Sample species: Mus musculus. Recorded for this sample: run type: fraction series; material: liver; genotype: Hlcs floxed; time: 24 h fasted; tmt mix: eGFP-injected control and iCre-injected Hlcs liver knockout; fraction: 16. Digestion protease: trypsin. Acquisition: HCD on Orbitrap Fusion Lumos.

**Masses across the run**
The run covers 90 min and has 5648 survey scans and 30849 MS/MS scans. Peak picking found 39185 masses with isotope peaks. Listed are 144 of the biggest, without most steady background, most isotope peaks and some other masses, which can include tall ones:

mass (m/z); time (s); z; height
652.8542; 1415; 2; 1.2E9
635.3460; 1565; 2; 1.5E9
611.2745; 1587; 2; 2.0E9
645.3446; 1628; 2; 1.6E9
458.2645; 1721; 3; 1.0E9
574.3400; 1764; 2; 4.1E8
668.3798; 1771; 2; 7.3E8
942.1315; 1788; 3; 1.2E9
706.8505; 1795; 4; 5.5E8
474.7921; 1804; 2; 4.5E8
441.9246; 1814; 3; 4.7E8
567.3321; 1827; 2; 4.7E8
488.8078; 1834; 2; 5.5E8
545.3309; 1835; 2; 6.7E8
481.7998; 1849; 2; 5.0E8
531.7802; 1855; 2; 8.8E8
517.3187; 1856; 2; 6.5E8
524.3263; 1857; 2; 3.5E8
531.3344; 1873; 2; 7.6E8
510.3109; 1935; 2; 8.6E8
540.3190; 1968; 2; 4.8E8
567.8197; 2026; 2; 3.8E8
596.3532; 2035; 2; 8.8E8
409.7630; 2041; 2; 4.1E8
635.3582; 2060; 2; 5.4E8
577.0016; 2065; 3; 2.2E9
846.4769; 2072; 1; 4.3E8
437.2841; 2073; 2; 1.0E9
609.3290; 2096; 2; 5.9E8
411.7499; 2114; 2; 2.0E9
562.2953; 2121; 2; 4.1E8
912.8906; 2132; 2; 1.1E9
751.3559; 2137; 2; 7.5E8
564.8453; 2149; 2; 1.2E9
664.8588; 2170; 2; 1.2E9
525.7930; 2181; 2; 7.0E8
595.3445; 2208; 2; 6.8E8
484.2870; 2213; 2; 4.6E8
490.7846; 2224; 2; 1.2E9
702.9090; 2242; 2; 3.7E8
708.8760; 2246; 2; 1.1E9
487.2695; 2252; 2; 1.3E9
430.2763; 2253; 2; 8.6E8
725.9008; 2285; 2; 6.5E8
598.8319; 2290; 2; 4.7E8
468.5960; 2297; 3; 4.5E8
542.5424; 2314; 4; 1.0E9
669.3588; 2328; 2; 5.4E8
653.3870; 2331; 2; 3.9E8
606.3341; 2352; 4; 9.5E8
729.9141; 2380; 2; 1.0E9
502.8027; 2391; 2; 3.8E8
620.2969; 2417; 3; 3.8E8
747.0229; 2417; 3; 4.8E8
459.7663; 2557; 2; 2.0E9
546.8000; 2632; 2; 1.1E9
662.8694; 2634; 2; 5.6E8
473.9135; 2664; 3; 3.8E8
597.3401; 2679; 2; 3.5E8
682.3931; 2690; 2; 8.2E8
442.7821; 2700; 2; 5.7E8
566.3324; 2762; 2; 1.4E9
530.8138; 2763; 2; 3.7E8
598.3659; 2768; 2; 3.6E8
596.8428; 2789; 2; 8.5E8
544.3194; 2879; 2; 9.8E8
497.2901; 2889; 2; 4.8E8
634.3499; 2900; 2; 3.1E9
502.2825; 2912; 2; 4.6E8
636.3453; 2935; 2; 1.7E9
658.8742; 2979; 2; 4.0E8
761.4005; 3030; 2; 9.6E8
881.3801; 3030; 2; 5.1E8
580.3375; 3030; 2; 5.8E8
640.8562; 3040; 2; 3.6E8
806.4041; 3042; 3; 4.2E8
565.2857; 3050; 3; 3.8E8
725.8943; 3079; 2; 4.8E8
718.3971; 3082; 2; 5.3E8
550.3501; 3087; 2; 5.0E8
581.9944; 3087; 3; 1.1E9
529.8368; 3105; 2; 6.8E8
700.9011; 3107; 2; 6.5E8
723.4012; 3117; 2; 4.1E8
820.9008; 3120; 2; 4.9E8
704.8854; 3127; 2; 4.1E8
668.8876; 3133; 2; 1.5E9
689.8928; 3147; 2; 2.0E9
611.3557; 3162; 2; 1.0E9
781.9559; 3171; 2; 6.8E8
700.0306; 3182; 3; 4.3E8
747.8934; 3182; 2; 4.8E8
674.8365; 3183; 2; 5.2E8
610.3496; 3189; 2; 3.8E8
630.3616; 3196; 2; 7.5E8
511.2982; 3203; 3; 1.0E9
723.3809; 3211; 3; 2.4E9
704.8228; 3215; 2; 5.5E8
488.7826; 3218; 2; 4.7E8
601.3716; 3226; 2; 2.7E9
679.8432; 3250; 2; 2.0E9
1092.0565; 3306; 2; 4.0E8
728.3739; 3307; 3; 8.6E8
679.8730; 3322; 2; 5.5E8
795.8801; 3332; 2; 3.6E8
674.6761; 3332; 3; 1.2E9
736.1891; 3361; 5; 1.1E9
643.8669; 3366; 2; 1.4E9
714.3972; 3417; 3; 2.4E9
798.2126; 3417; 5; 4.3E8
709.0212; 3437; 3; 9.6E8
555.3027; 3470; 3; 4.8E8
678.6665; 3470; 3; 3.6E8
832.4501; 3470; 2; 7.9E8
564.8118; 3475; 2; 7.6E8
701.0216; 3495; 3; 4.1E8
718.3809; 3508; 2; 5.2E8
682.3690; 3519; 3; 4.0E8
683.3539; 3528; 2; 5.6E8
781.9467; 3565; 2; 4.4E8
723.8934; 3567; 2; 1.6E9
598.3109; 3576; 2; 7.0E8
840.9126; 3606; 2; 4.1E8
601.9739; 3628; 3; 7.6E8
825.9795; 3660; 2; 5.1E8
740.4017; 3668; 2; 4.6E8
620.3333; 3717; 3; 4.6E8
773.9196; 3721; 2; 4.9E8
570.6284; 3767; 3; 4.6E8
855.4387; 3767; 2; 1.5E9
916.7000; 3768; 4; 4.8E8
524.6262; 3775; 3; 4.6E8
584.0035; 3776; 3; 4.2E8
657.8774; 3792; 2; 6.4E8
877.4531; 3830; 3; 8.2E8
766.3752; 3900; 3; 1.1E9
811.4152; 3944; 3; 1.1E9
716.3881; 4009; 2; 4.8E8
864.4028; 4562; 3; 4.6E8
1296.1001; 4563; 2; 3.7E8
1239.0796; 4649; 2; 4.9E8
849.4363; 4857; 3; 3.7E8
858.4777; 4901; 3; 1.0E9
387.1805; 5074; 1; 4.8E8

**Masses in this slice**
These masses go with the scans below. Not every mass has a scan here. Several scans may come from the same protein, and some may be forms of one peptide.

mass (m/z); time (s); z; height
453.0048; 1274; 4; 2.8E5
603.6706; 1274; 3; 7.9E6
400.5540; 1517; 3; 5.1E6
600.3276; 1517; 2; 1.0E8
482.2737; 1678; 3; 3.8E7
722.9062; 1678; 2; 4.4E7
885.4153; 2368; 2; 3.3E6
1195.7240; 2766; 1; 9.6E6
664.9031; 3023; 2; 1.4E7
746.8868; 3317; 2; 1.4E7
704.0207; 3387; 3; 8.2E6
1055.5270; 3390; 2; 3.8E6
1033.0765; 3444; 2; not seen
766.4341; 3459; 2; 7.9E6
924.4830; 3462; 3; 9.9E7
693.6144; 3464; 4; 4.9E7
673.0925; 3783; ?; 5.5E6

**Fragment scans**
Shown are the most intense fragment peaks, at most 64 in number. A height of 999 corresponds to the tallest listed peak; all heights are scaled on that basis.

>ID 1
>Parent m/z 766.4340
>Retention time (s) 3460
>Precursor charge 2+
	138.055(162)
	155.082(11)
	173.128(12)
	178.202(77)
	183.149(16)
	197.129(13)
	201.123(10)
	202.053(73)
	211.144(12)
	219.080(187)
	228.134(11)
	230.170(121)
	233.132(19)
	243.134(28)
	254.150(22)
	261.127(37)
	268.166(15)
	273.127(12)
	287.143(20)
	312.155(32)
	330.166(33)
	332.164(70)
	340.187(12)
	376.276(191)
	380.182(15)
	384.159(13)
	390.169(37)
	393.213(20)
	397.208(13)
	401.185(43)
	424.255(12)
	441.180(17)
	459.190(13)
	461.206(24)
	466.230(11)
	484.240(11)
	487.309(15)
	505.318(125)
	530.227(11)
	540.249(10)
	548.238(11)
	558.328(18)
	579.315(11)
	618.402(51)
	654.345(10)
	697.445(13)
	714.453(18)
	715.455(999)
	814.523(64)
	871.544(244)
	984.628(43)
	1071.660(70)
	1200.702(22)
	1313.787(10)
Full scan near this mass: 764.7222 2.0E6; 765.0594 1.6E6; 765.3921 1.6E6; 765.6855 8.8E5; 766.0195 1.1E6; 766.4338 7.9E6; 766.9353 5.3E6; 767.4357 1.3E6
Marked peaks:
y1 376.276
y2 505.318
y3 618.402
y4 715.455
y5 814.523
y6 871.544
y7 984.628
y8 1071.660
y9 1200.702
y10 1313.787
b2 219.080
b3 332.164
b4 461.206
b5 548.238
y2-H2O 487.309
y4-H2O 697.445
b2-CH4SO 155.082
b3-CH4SO 268.166
b4-CH4SO 397.208
b5-CH4SO 484.240
b5-H2O 530.227
b7-CH4SO 654.345
internal SI-CO 173.128
internal PL-CO 183.149
internal VP 197.129
internal SI 201.123
internal PL 211.144
internal M(ox)L-CO 233.132
internal LE 243.134
internal GVP 254.150
internal M(ox)L 261.127
internal LES-H2O 312.155
internal LES 330.166
internal PLE 340.187
internal M(ox)LE 390.169
tag ion 230.170
Interpretation: AM(ox)LESIGVPLEK(tmt) (prob. 0.99)
Protein: Tyrosine--tRNA ligase, cytoplasmic (Yars1, Q91WQ3)

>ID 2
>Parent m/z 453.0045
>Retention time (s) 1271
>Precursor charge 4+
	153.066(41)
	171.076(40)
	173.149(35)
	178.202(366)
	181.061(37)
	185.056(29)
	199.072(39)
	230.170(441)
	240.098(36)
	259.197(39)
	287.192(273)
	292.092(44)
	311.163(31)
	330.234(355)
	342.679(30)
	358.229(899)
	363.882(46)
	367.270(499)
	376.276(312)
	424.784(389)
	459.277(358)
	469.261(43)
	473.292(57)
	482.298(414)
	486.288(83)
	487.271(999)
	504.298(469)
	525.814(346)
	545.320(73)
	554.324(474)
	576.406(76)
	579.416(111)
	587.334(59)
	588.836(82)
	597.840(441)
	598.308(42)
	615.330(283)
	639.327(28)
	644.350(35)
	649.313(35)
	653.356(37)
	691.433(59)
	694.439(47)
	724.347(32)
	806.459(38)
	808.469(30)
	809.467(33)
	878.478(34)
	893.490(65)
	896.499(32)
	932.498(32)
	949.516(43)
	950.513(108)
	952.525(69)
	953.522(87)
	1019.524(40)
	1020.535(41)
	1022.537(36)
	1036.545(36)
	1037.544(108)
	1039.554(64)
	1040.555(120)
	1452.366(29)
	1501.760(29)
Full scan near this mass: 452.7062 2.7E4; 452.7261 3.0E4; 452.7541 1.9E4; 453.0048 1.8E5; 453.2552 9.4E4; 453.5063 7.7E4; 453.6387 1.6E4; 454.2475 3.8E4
Marked peaks:
y1 376.276
y2²⁺ 367.270
y3²⁺ 424.784
y4²⁺ 482.298
y5²⁺ 525.814
y6²⁺ 554.324
y7²⁺ 597.840
b1 287.192
b2 358.229
b3 487.271
b4 615.330
y4-H2O²⁺ 473.292
y6-H2O²⁺ 545.320
y7-H2O²⁺ 588.836
y8-NH3²⁺ 653.356
b3-H2O 469.261
b4-NH3 598.308
a1 259.197
a2 330.234
a3 459.277
a4 587.334
tag ion 230.170
Interpretation: (tmt)-GAEQSGSDDK(tmt)K(tmt) (prob. 0.99)
Protein: Acyl-CoA-binding domain-containing protein 5 (Acbd5, Q5XG73)

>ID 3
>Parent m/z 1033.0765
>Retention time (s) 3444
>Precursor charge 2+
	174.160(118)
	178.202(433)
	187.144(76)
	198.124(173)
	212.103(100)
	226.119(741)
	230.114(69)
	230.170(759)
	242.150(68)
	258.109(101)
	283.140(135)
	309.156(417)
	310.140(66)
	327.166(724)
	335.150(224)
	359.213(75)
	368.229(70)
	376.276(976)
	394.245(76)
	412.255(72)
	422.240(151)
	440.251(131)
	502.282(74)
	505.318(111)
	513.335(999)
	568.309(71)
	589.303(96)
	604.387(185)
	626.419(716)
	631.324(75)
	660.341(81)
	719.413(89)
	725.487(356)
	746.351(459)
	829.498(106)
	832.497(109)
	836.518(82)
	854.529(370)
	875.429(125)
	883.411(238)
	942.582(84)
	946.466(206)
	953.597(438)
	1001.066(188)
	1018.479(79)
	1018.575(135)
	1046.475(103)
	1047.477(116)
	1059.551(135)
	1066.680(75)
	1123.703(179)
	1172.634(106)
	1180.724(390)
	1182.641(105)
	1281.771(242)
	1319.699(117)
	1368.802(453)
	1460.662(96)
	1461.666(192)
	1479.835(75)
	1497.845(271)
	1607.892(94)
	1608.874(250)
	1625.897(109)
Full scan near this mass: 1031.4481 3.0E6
Marked peaks:
y1 376.276
b1 359.213
b3 589.303
b4 660.341
b6 875.429
b7 946.466
b8 1059.551
b9 1172.634
y5-CH4SO 829.498
y6-CH4SO 942.582
parent-CH4SO²⁺ 1001.066
tag ion 230.170
Interpretation: (tmt)-ETEATNAILM(ox)EQIK(tmt) (prob. 0.65)
Protein: GRIP and coiled-coil domain-containing protein 2 (Gcc2, Q8CHG3), if the peptide is right

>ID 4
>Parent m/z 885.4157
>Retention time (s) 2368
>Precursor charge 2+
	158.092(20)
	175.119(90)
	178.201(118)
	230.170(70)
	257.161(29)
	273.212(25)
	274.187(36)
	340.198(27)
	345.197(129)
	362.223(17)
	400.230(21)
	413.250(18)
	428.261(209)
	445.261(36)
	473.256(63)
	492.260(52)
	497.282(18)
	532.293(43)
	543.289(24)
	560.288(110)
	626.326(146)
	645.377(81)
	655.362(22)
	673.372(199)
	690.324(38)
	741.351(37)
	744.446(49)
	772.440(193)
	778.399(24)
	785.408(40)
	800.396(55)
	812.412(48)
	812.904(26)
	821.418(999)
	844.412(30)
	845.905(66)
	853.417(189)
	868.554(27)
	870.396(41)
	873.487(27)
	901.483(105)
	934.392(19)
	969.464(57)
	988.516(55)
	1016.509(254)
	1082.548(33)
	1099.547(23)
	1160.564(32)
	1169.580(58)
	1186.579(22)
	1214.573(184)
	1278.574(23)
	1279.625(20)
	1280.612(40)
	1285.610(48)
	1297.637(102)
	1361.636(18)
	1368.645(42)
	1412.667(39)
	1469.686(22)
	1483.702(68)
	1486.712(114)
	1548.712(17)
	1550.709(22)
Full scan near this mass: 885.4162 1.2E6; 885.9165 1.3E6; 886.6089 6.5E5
Marked peaks:
y1 175.119
y2 274.187
y4 492.260
b1 345.197
b2 473.256
b3 560.288
b4 673.372
b5 772.440
b6 901.483
b7 1016.509
b9 1278.574
y1-NH3 158.092
y2-NH3 257.161
y4-CH4SO 428.261
y5-CH4SO 543.289
y6-CH4SO 690.324
y8-CH4SO 934.392
y12-CH4SO 1361.636
b4-H2O 655.362
b8-CH4SO 1099.547
b9-CH4SO 1214.573
b10-CH4SO 1285.610
a2 445.261
a3 532.293
a4 645.377
a5 744.446
a6 873.487
a7 988.516
parent-CH4SO²⁺ 853.417
tag ion 230.170
Interpretation: (tmt)-DQSLVEDM(ox)DAM(ox)VR (prob. 0.99)
Protein: Putative phospholipase B-like 2 (Plbd2, Q3TCN2)

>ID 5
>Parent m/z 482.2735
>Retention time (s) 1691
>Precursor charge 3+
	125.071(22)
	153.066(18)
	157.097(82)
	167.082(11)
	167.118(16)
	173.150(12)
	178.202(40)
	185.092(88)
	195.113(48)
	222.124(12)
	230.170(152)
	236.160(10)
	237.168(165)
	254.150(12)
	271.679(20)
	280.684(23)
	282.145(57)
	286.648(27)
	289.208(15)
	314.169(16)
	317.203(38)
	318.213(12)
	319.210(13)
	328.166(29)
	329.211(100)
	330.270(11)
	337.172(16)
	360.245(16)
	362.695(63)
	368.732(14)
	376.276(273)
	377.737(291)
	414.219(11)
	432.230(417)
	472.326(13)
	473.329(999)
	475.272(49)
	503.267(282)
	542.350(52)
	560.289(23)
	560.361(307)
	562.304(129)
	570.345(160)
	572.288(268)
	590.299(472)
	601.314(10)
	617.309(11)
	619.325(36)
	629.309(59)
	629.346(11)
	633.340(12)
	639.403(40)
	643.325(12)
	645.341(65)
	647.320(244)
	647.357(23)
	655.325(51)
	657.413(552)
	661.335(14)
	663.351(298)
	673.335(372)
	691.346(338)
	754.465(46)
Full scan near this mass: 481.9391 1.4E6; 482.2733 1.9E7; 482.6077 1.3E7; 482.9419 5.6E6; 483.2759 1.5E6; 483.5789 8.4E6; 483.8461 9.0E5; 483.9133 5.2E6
Marked peaks:
y1 376.276
y2 473.329
y2²⁺ 237.168
y3 560.361
y3²⁺ 280.684
y4 657.413
y4²⁺ 329.211
y5 754.465
y5²⁺ 377.737
b1 317.203
b2 432.230
b3 503.267
b4 590.299
b5 691.346
y3-H2O 542.350
y3-H2O²⁺ 271.679
y4-H2O 639.403
y5-H2O²⁺ 368.732
b2-H2O 414.219
b4-H2O 572.288
b5-H2O 673.335
a1 289.208
a3 475.272
a4 562.304
a5 663.351
internal PS-CO 157.097
internal PS-H2O 167.082
internal PP-CO 167.118
internal PS 185.092
internal PP 195.113
internal PPS 282.145
tag ion 230.170
Interpretation: (tmt)-SDASTPPSPK(tmt) (prob. 0.99)
Protein: Calnexin (Canx, P35564)

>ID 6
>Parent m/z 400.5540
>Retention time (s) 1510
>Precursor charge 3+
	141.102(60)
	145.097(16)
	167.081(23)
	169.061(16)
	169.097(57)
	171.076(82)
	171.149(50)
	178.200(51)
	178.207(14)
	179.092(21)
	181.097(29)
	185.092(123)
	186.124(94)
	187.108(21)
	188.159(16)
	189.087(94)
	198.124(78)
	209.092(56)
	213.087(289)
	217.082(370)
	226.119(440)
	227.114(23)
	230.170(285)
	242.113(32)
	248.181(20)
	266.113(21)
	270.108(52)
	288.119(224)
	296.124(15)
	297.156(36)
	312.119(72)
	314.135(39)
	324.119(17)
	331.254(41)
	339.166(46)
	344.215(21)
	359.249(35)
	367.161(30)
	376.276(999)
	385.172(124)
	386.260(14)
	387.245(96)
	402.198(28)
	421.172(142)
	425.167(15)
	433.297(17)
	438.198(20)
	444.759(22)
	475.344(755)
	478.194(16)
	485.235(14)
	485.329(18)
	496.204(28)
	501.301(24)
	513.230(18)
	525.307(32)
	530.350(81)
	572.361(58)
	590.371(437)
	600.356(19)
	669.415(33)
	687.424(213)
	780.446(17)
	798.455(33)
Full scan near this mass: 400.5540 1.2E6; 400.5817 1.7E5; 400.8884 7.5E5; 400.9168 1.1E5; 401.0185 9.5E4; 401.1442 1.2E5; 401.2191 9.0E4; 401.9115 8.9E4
Marked peaks:
y1 376.276
y2 475.344
y3 590.371
y4 687.424
y4²⁺ 344.215
b2 217.082
b3 288.119
b4 385.172
b5 513.230
y1-NH3 359.249
y3-H2O 572.361
y4-H2O 669.415
y5-NH3 798.455
b3-H2O 270.108
b4-H2O 367.161
b5-NH3 496.204
a2 189.087
a5 485.235
internal AP-CO 141.102
internal AP 169.097
internal PD-CO 185.092
internal PQ-CO 198.124
internal PD 213.087
internal PQ 226.119
internal APQ 297.156
internal PQPD 438.198
tag ion 230.170
Interpretation: TDAPQPDVK(tmt) (prob. 0.99)
Protein: Calnexin (Canx, P35564)

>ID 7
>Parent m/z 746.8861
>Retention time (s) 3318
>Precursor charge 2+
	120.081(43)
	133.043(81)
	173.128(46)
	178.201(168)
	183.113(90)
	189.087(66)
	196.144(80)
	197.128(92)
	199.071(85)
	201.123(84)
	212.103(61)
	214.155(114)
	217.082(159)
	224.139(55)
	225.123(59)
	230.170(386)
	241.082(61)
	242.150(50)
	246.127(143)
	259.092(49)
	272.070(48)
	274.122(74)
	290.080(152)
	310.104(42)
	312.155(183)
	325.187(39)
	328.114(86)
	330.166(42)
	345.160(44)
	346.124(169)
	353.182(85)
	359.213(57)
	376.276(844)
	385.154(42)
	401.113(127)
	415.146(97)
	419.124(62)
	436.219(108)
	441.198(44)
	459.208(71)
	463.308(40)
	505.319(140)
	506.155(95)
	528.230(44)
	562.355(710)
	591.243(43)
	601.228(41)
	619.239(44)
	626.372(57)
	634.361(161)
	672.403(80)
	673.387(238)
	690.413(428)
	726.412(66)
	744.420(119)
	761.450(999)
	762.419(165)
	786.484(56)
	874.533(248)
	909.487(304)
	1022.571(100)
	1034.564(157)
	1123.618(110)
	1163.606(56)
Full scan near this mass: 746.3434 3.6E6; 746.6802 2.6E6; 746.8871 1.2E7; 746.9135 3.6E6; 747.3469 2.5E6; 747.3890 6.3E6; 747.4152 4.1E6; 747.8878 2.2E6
Marked peaks:
y1 376.276
y2 562.355
y3 690.413
y4 761.450
y5 874.533
y6 1034.564
y7 1163.606
b2 201.123
b3 330.166
b4 459.208
b5 619.239
y3-H2O 672.403
y3-NH3 673.387
y4-NH3 744.420
b2-H2O 183.113
b3-H2O 312.155
b4-H2O 441.198
b5-H2O 601.228
a2 173.128
a5 591.243
internal SE-CO 189.087
internal SE-H2O 199.071
internal SE 217.082
internal EE-H2O 241.082
internal C(cam)I-CO 246.127
internal EE 259.092
internal EC(cam)-H2O 272.070
internal C(cam)I 274.122
internal EC(cam) 290.080
internal SEE-H2O 328.114
internal C(cam)IA 345.160
internal SEE 346.124
internal EEC(cam)-H2O 401.113
internal EEC(cam) 419.124
internal SEEC(cam) 506.155
immonium C(cam) 133.043
tag ion 230.170
Interpretation: ISEEC(cam)IAQWK(tmt) (prob. 0.99)
Protein: Tyrosine--tRNA ligase, cytoplasmic (Yars1, Q91WQ3)

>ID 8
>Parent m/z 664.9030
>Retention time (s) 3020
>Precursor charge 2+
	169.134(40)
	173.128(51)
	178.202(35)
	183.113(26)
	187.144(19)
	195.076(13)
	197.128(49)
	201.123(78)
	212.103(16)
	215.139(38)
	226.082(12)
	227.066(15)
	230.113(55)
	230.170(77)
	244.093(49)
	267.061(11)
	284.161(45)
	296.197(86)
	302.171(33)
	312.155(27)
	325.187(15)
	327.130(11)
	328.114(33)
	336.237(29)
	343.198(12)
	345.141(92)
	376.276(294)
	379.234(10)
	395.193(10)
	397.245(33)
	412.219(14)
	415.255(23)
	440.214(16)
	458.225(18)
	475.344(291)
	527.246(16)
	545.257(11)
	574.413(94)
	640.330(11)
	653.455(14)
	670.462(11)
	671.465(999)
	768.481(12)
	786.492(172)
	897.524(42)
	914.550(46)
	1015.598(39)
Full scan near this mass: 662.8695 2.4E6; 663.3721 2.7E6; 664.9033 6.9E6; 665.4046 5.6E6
Marked peaks:
y1 376.276
y2 475.344
y3 574.413
y4 671.465
y5 786.492
y6 914.550
y7 1015.598
b2 201.123
b4 415.255
y4-H2O 653.455
y5-H2O 768.481
y6-NH3 897.524
b2-H2O 183.113
b3-H2O 296.197
b4-H2O 397.245
b6-H2O 640.330
a2 173.128
internal PV-CO 169.134
internal LT-CO 187.144
internal PV 197.128
internal TQ-H2O 212.103
internal LT 215.139
internal TQ 230.113
internal QD 244.093
internal SLT-H2O 284.161
internal SLT 302.171
internal DPV 312.155
internal LTQ-H2O 325.187
internal TQD-H2O 327.130
internal LTQ 343.198
internal TQD 345.141
internal QDPV 440.214
internal LTQD 458.225
tag ion 230.170
Interpretation: LSLTQDPVVK(tmt) (prob. 0.99)
Protein: Heat shock 70 kDa protein 4L (Hspa4l, P48722)

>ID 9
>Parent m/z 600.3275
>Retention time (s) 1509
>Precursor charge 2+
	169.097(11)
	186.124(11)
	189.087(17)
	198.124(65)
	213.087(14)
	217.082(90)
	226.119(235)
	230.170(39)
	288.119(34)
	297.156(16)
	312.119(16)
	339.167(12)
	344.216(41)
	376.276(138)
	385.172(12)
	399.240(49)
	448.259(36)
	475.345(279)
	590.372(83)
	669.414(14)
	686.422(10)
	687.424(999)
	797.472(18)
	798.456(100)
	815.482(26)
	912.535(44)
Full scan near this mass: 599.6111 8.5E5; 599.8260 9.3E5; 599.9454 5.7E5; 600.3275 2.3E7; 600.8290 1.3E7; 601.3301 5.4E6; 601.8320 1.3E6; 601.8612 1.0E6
Same neutral mass as scan 6, at another charge and at about the same time. Recurring here: that scan's b2, b3, b4, y1, y2, y3, y4 and y4²⁺.
Marked peaks:
y1 376.276
y2 475.345
y3 590.372
y4 687.424
y4²⁺ 344.216
y5 815.482
y6 912.535
b2 217.082
b3 288.119
b4 385.172
y4-H2O 669.414
y5-H2O 797.472
y5-NH3 798.456
y5-H2O²⁺ 399.240
y6-NH3²⁺ 448.259
a2 189.087
internal AP 169.097
internal PQ-CO 198.124
internal PD 213.087
internal PQ 226.119
internal APQ 297.156
tag ion 230.170
Interpretation: TDAPQPDVK(tmt) (prob. 0.99)
Protein: Calnexin (Canx, P35564)

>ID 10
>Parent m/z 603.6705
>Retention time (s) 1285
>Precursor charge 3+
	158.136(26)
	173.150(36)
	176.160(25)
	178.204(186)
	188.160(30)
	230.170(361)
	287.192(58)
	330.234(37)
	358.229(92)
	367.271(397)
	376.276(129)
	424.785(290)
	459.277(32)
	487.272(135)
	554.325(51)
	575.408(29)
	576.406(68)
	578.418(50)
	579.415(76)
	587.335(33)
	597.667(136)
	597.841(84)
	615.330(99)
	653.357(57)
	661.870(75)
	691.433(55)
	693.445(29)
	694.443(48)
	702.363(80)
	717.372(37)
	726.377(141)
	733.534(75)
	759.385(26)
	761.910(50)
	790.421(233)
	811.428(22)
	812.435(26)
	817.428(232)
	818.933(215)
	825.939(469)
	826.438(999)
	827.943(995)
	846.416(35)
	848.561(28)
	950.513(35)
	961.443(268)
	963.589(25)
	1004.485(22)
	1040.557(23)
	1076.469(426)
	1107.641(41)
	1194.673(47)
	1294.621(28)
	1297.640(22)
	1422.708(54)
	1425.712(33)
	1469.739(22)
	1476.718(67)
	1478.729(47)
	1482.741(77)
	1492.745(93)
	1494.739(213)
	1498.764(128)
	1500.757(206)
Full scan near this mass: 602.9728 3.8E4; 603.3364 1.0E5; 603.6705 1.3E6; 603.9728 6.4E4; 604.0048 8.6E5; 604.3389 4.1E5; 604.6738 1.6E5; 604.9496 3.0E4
Same neutral mass as scan 2, at another charge and at about the same time. Shared peaks include that scan's b2, b3, b4, y1, y2²⁺, y3²⁺, y6²⁺ and y7²⁺.
Marked peaks:
y1 376.276
y2 733.534
y2²⁺ 367.271
y3 848.561
y3²⁺ 424.785
y4 963.589
y6 1107.641
y6²⁺ 554.325
y7 1194.673
y7²⁺ 597.841
y8²⁺ 661.870
y10²⁺ 761.910
b1 287.192
b2 358.229
b3 487.272
b4 615.330
b5 702.363
b6 759.385
b7 846.416
b8 961.443
b9 1076.469
b10²⁺ 717.372
y8-NH3²⁺ 653.357
a2 330.234
a3 459.277
a4 587.335
parent-H2O³⁺ 597.667
tag ion 230.170
Interpretation: (tmt)-GAEQSGSDDK(tmt)K(tmt) (prob. 0.99)
Protein: Acyl-CoA-binding domain-containing protein 5 (Acbd5, Q5XG73)

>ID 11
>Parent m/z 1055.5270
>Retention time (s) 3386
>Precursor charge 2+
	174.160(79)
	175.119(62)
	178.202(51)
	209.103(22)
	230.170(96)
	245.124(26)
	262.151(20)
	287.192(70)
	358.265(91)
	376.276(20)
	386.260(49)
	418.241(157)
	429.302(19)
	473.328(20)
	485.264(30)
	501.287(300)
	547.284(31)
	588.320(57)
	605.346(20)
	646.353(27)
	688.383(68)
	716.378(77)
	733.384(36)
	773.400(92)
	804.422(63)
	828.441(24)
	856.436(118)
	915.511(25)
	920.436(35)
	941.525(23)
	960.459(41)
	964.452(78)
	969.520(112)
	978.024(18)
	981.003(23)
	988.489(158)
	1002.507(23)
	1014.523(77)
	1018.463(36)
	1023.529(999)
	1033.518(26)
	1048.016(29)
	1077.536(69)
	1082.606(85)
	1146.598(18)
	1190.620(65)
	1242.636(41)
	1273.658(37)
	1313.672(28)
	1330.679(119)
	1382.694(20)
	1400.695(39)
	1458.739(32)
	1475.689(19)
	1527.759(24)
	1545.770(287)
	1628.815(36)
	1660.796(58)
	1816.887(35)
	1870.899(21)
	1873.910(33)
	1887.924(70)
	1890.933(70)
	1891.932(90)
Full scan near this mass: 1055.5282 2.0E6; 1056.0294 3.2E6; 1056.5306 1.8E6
Marked peaks:
y1 175.119
y2 262.151
y4 418.241
y5 547.284
y6 646.353
y7 733.384
y8 804.422
y9 964.452
y10 1077.536
y11 1190.620
b1 287.192
b2 386.260
b3 501.287
b4 588.320
b5 716.378
b6 773.400
b7 920.436
b8 1033.518
b9 1146.598
y2-NH3 245.124
y12-CH4SO 1273.658
y13-CH4SO 1330.679
y14-CH4SO 1458.739
y16-CH4SO 1660.796
b7-CH4SO 856.436
b8-CH4SO 969.520
b9-CH4SO 1082.606
b10-CH4SO 1242.636
b11-CH4SO 1313.672
b12-CH4SO 1400.695
b13-H2O 1545.770
b14-CH4SO 1628.815
a2 358.265
a5 688.383
parent-CH4SO²⁺ 1023.529
tag ion 230.170
Interpretation: (tmt)-GVDSQGM(ox)LLC(cam)ASVEGVSR (prob. 0.99)
Protein: Tyrosine--tRNA ligase, cytoplasmic (Yars1, Q91WQ3)

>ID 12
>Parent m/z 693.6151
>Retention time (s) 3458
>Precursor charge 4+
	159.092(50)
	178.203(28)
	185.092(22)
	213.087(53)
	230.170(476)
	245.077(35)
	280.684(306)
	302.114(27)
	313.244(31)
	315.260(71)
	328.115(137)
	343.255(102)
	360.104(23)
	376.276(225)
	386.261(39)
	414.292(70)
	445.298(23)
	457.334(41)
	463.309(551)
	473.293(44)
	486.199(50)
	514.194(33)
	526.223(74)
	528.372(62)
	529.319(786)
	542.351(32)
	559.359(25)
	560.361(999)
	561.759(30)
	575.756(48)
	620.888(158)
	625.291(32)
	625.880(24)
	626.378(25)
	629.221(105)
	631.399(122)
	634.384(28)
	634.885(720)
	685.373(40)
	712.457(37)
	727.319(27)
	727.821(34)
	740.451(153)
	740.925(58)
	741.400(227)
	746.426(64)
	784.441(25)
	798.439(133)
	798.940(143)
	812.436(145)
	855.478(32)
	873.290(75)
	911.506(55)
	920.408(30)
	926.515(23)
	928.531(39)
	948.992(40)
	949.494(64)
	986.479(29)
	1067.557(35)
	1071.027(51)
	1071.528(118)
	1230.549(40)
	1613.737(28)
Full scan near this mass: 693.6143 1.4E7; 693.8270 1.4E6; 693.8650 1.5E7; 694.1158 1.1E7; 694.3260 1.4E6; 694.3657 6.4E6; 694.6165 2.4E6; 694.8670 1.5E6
Marked peaks:
y1 376.276
y2 463.309
y3 560.361
y3²⁺ 280.684
y4 631.399
y5 746.426
b1 343.255
b2 414.292
b3 529.319
b4 626.378
b5 741.400
b6 812.436
b7 911.506
b8²⁺ 634.885
b10²⁺ 740.925
b11²⁺ 798.439
b13²⁺ 948.992
b15²⁺ 1071.027
y2-H2O 445.298
y3-H2O 542.351
b8-H2O²⁺ 625.880
a1 315.260
a6 784.441
internal PS 185.092
internal DP 213.087
internal DE 245.077
internal DW 302.114
internal DPD 328.115
internal DED 360.104
internal VK(tmt) 457.334
internal PDDW 514.194
internal AVK(tmt) 528.372
internal PDDWD 629.221
internal K(tmt)PDD 685.373
internal PDAVK(tmt) 740.451
immonium W 159.092
tag ion 230.170
b11²⁺ 13C 798.940
b13²⁺ 13C 949.494
b15²⁺ 13C 1071.528
Interpretation: (tmt)-IADPDAVK(tmt)PDDWDEDAPSK(tmt) (prob. 0.99)
Protein: Calnexin (Canx, P35564)

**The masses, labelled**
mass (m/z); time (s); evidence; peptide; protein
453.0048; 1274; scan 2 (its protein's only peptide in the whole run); (tmt)-GAEQSGSDDK(tmt)K(tmt); Acbd5 (rests on one peptide)
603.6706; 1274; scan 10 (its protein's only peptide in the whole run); (tmt)-GAEQSGSDDK(tmt)K(tmt); Acbd5 (rests on one peptide)
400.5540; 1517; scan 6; TDAPQPDVK(tmt); Canx
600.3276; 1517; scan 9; TDAPQPDVK(tmt); Canx
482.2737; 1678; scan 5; (tmt)-SDASTPPSPK(tmt); Canx
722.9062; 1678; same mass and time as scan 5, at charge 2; (tmt)-SDASTPPSPK(tmt); Canx
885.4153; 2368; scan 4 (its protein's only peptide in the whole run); (tmt)-DQSLVEDM(ox)DAM(ox)VR; Plbd2 (rests on one peptide)
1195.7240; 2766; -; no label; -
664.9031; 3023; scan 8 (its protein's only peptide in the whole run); LSLTQDPVVK(tmt); Hspa4l (rests on one peptide)
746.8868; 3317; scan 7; ISEEC(cam)IAQWK(tmt); Yars1
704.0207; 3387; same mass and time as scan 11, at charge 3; (tmt)-GVDSQGM(ox)LLC(cam)ASVEGVSR; Yars1
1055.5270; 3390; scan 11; (tmt)-GVDSQGM(ox)LLC(cam)ASVEGVSR; Yars1
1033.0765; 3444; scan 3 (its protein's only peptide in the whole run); (tmt)-ETEATNAILM(ox)EQIK(tmt) (uncertain); Gcc2, if the peptide is right (rests on one peptide)
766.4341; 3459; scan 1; AM(ox)LESIGVPLEK(tmt); Yars1
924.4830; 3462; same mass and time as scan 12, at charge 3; (tmt)-IADPDAVK(tmt)PDDWDEDAPSK(tmt); Canx
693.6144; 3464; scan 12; (tmt)-IADPDAVK(tmt)PDDWDEDAPSK(tmt); Canx
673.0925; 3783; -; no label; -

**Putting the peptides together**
- Scans 1, 7 and 11: 3 peptides of Tyrosine--tRNA ligase, cytoplasmic (Yars1, Q91WQ3). These scans cover residues 103-114, 433-450 and 497-506 of its 528 residues.
- Scans 5, 6, 9 and 12: 3 peptides of Calnexin (Canx, P35564). These scans cover residues 49-58, 294-312 and 518-526 of its 591 residues.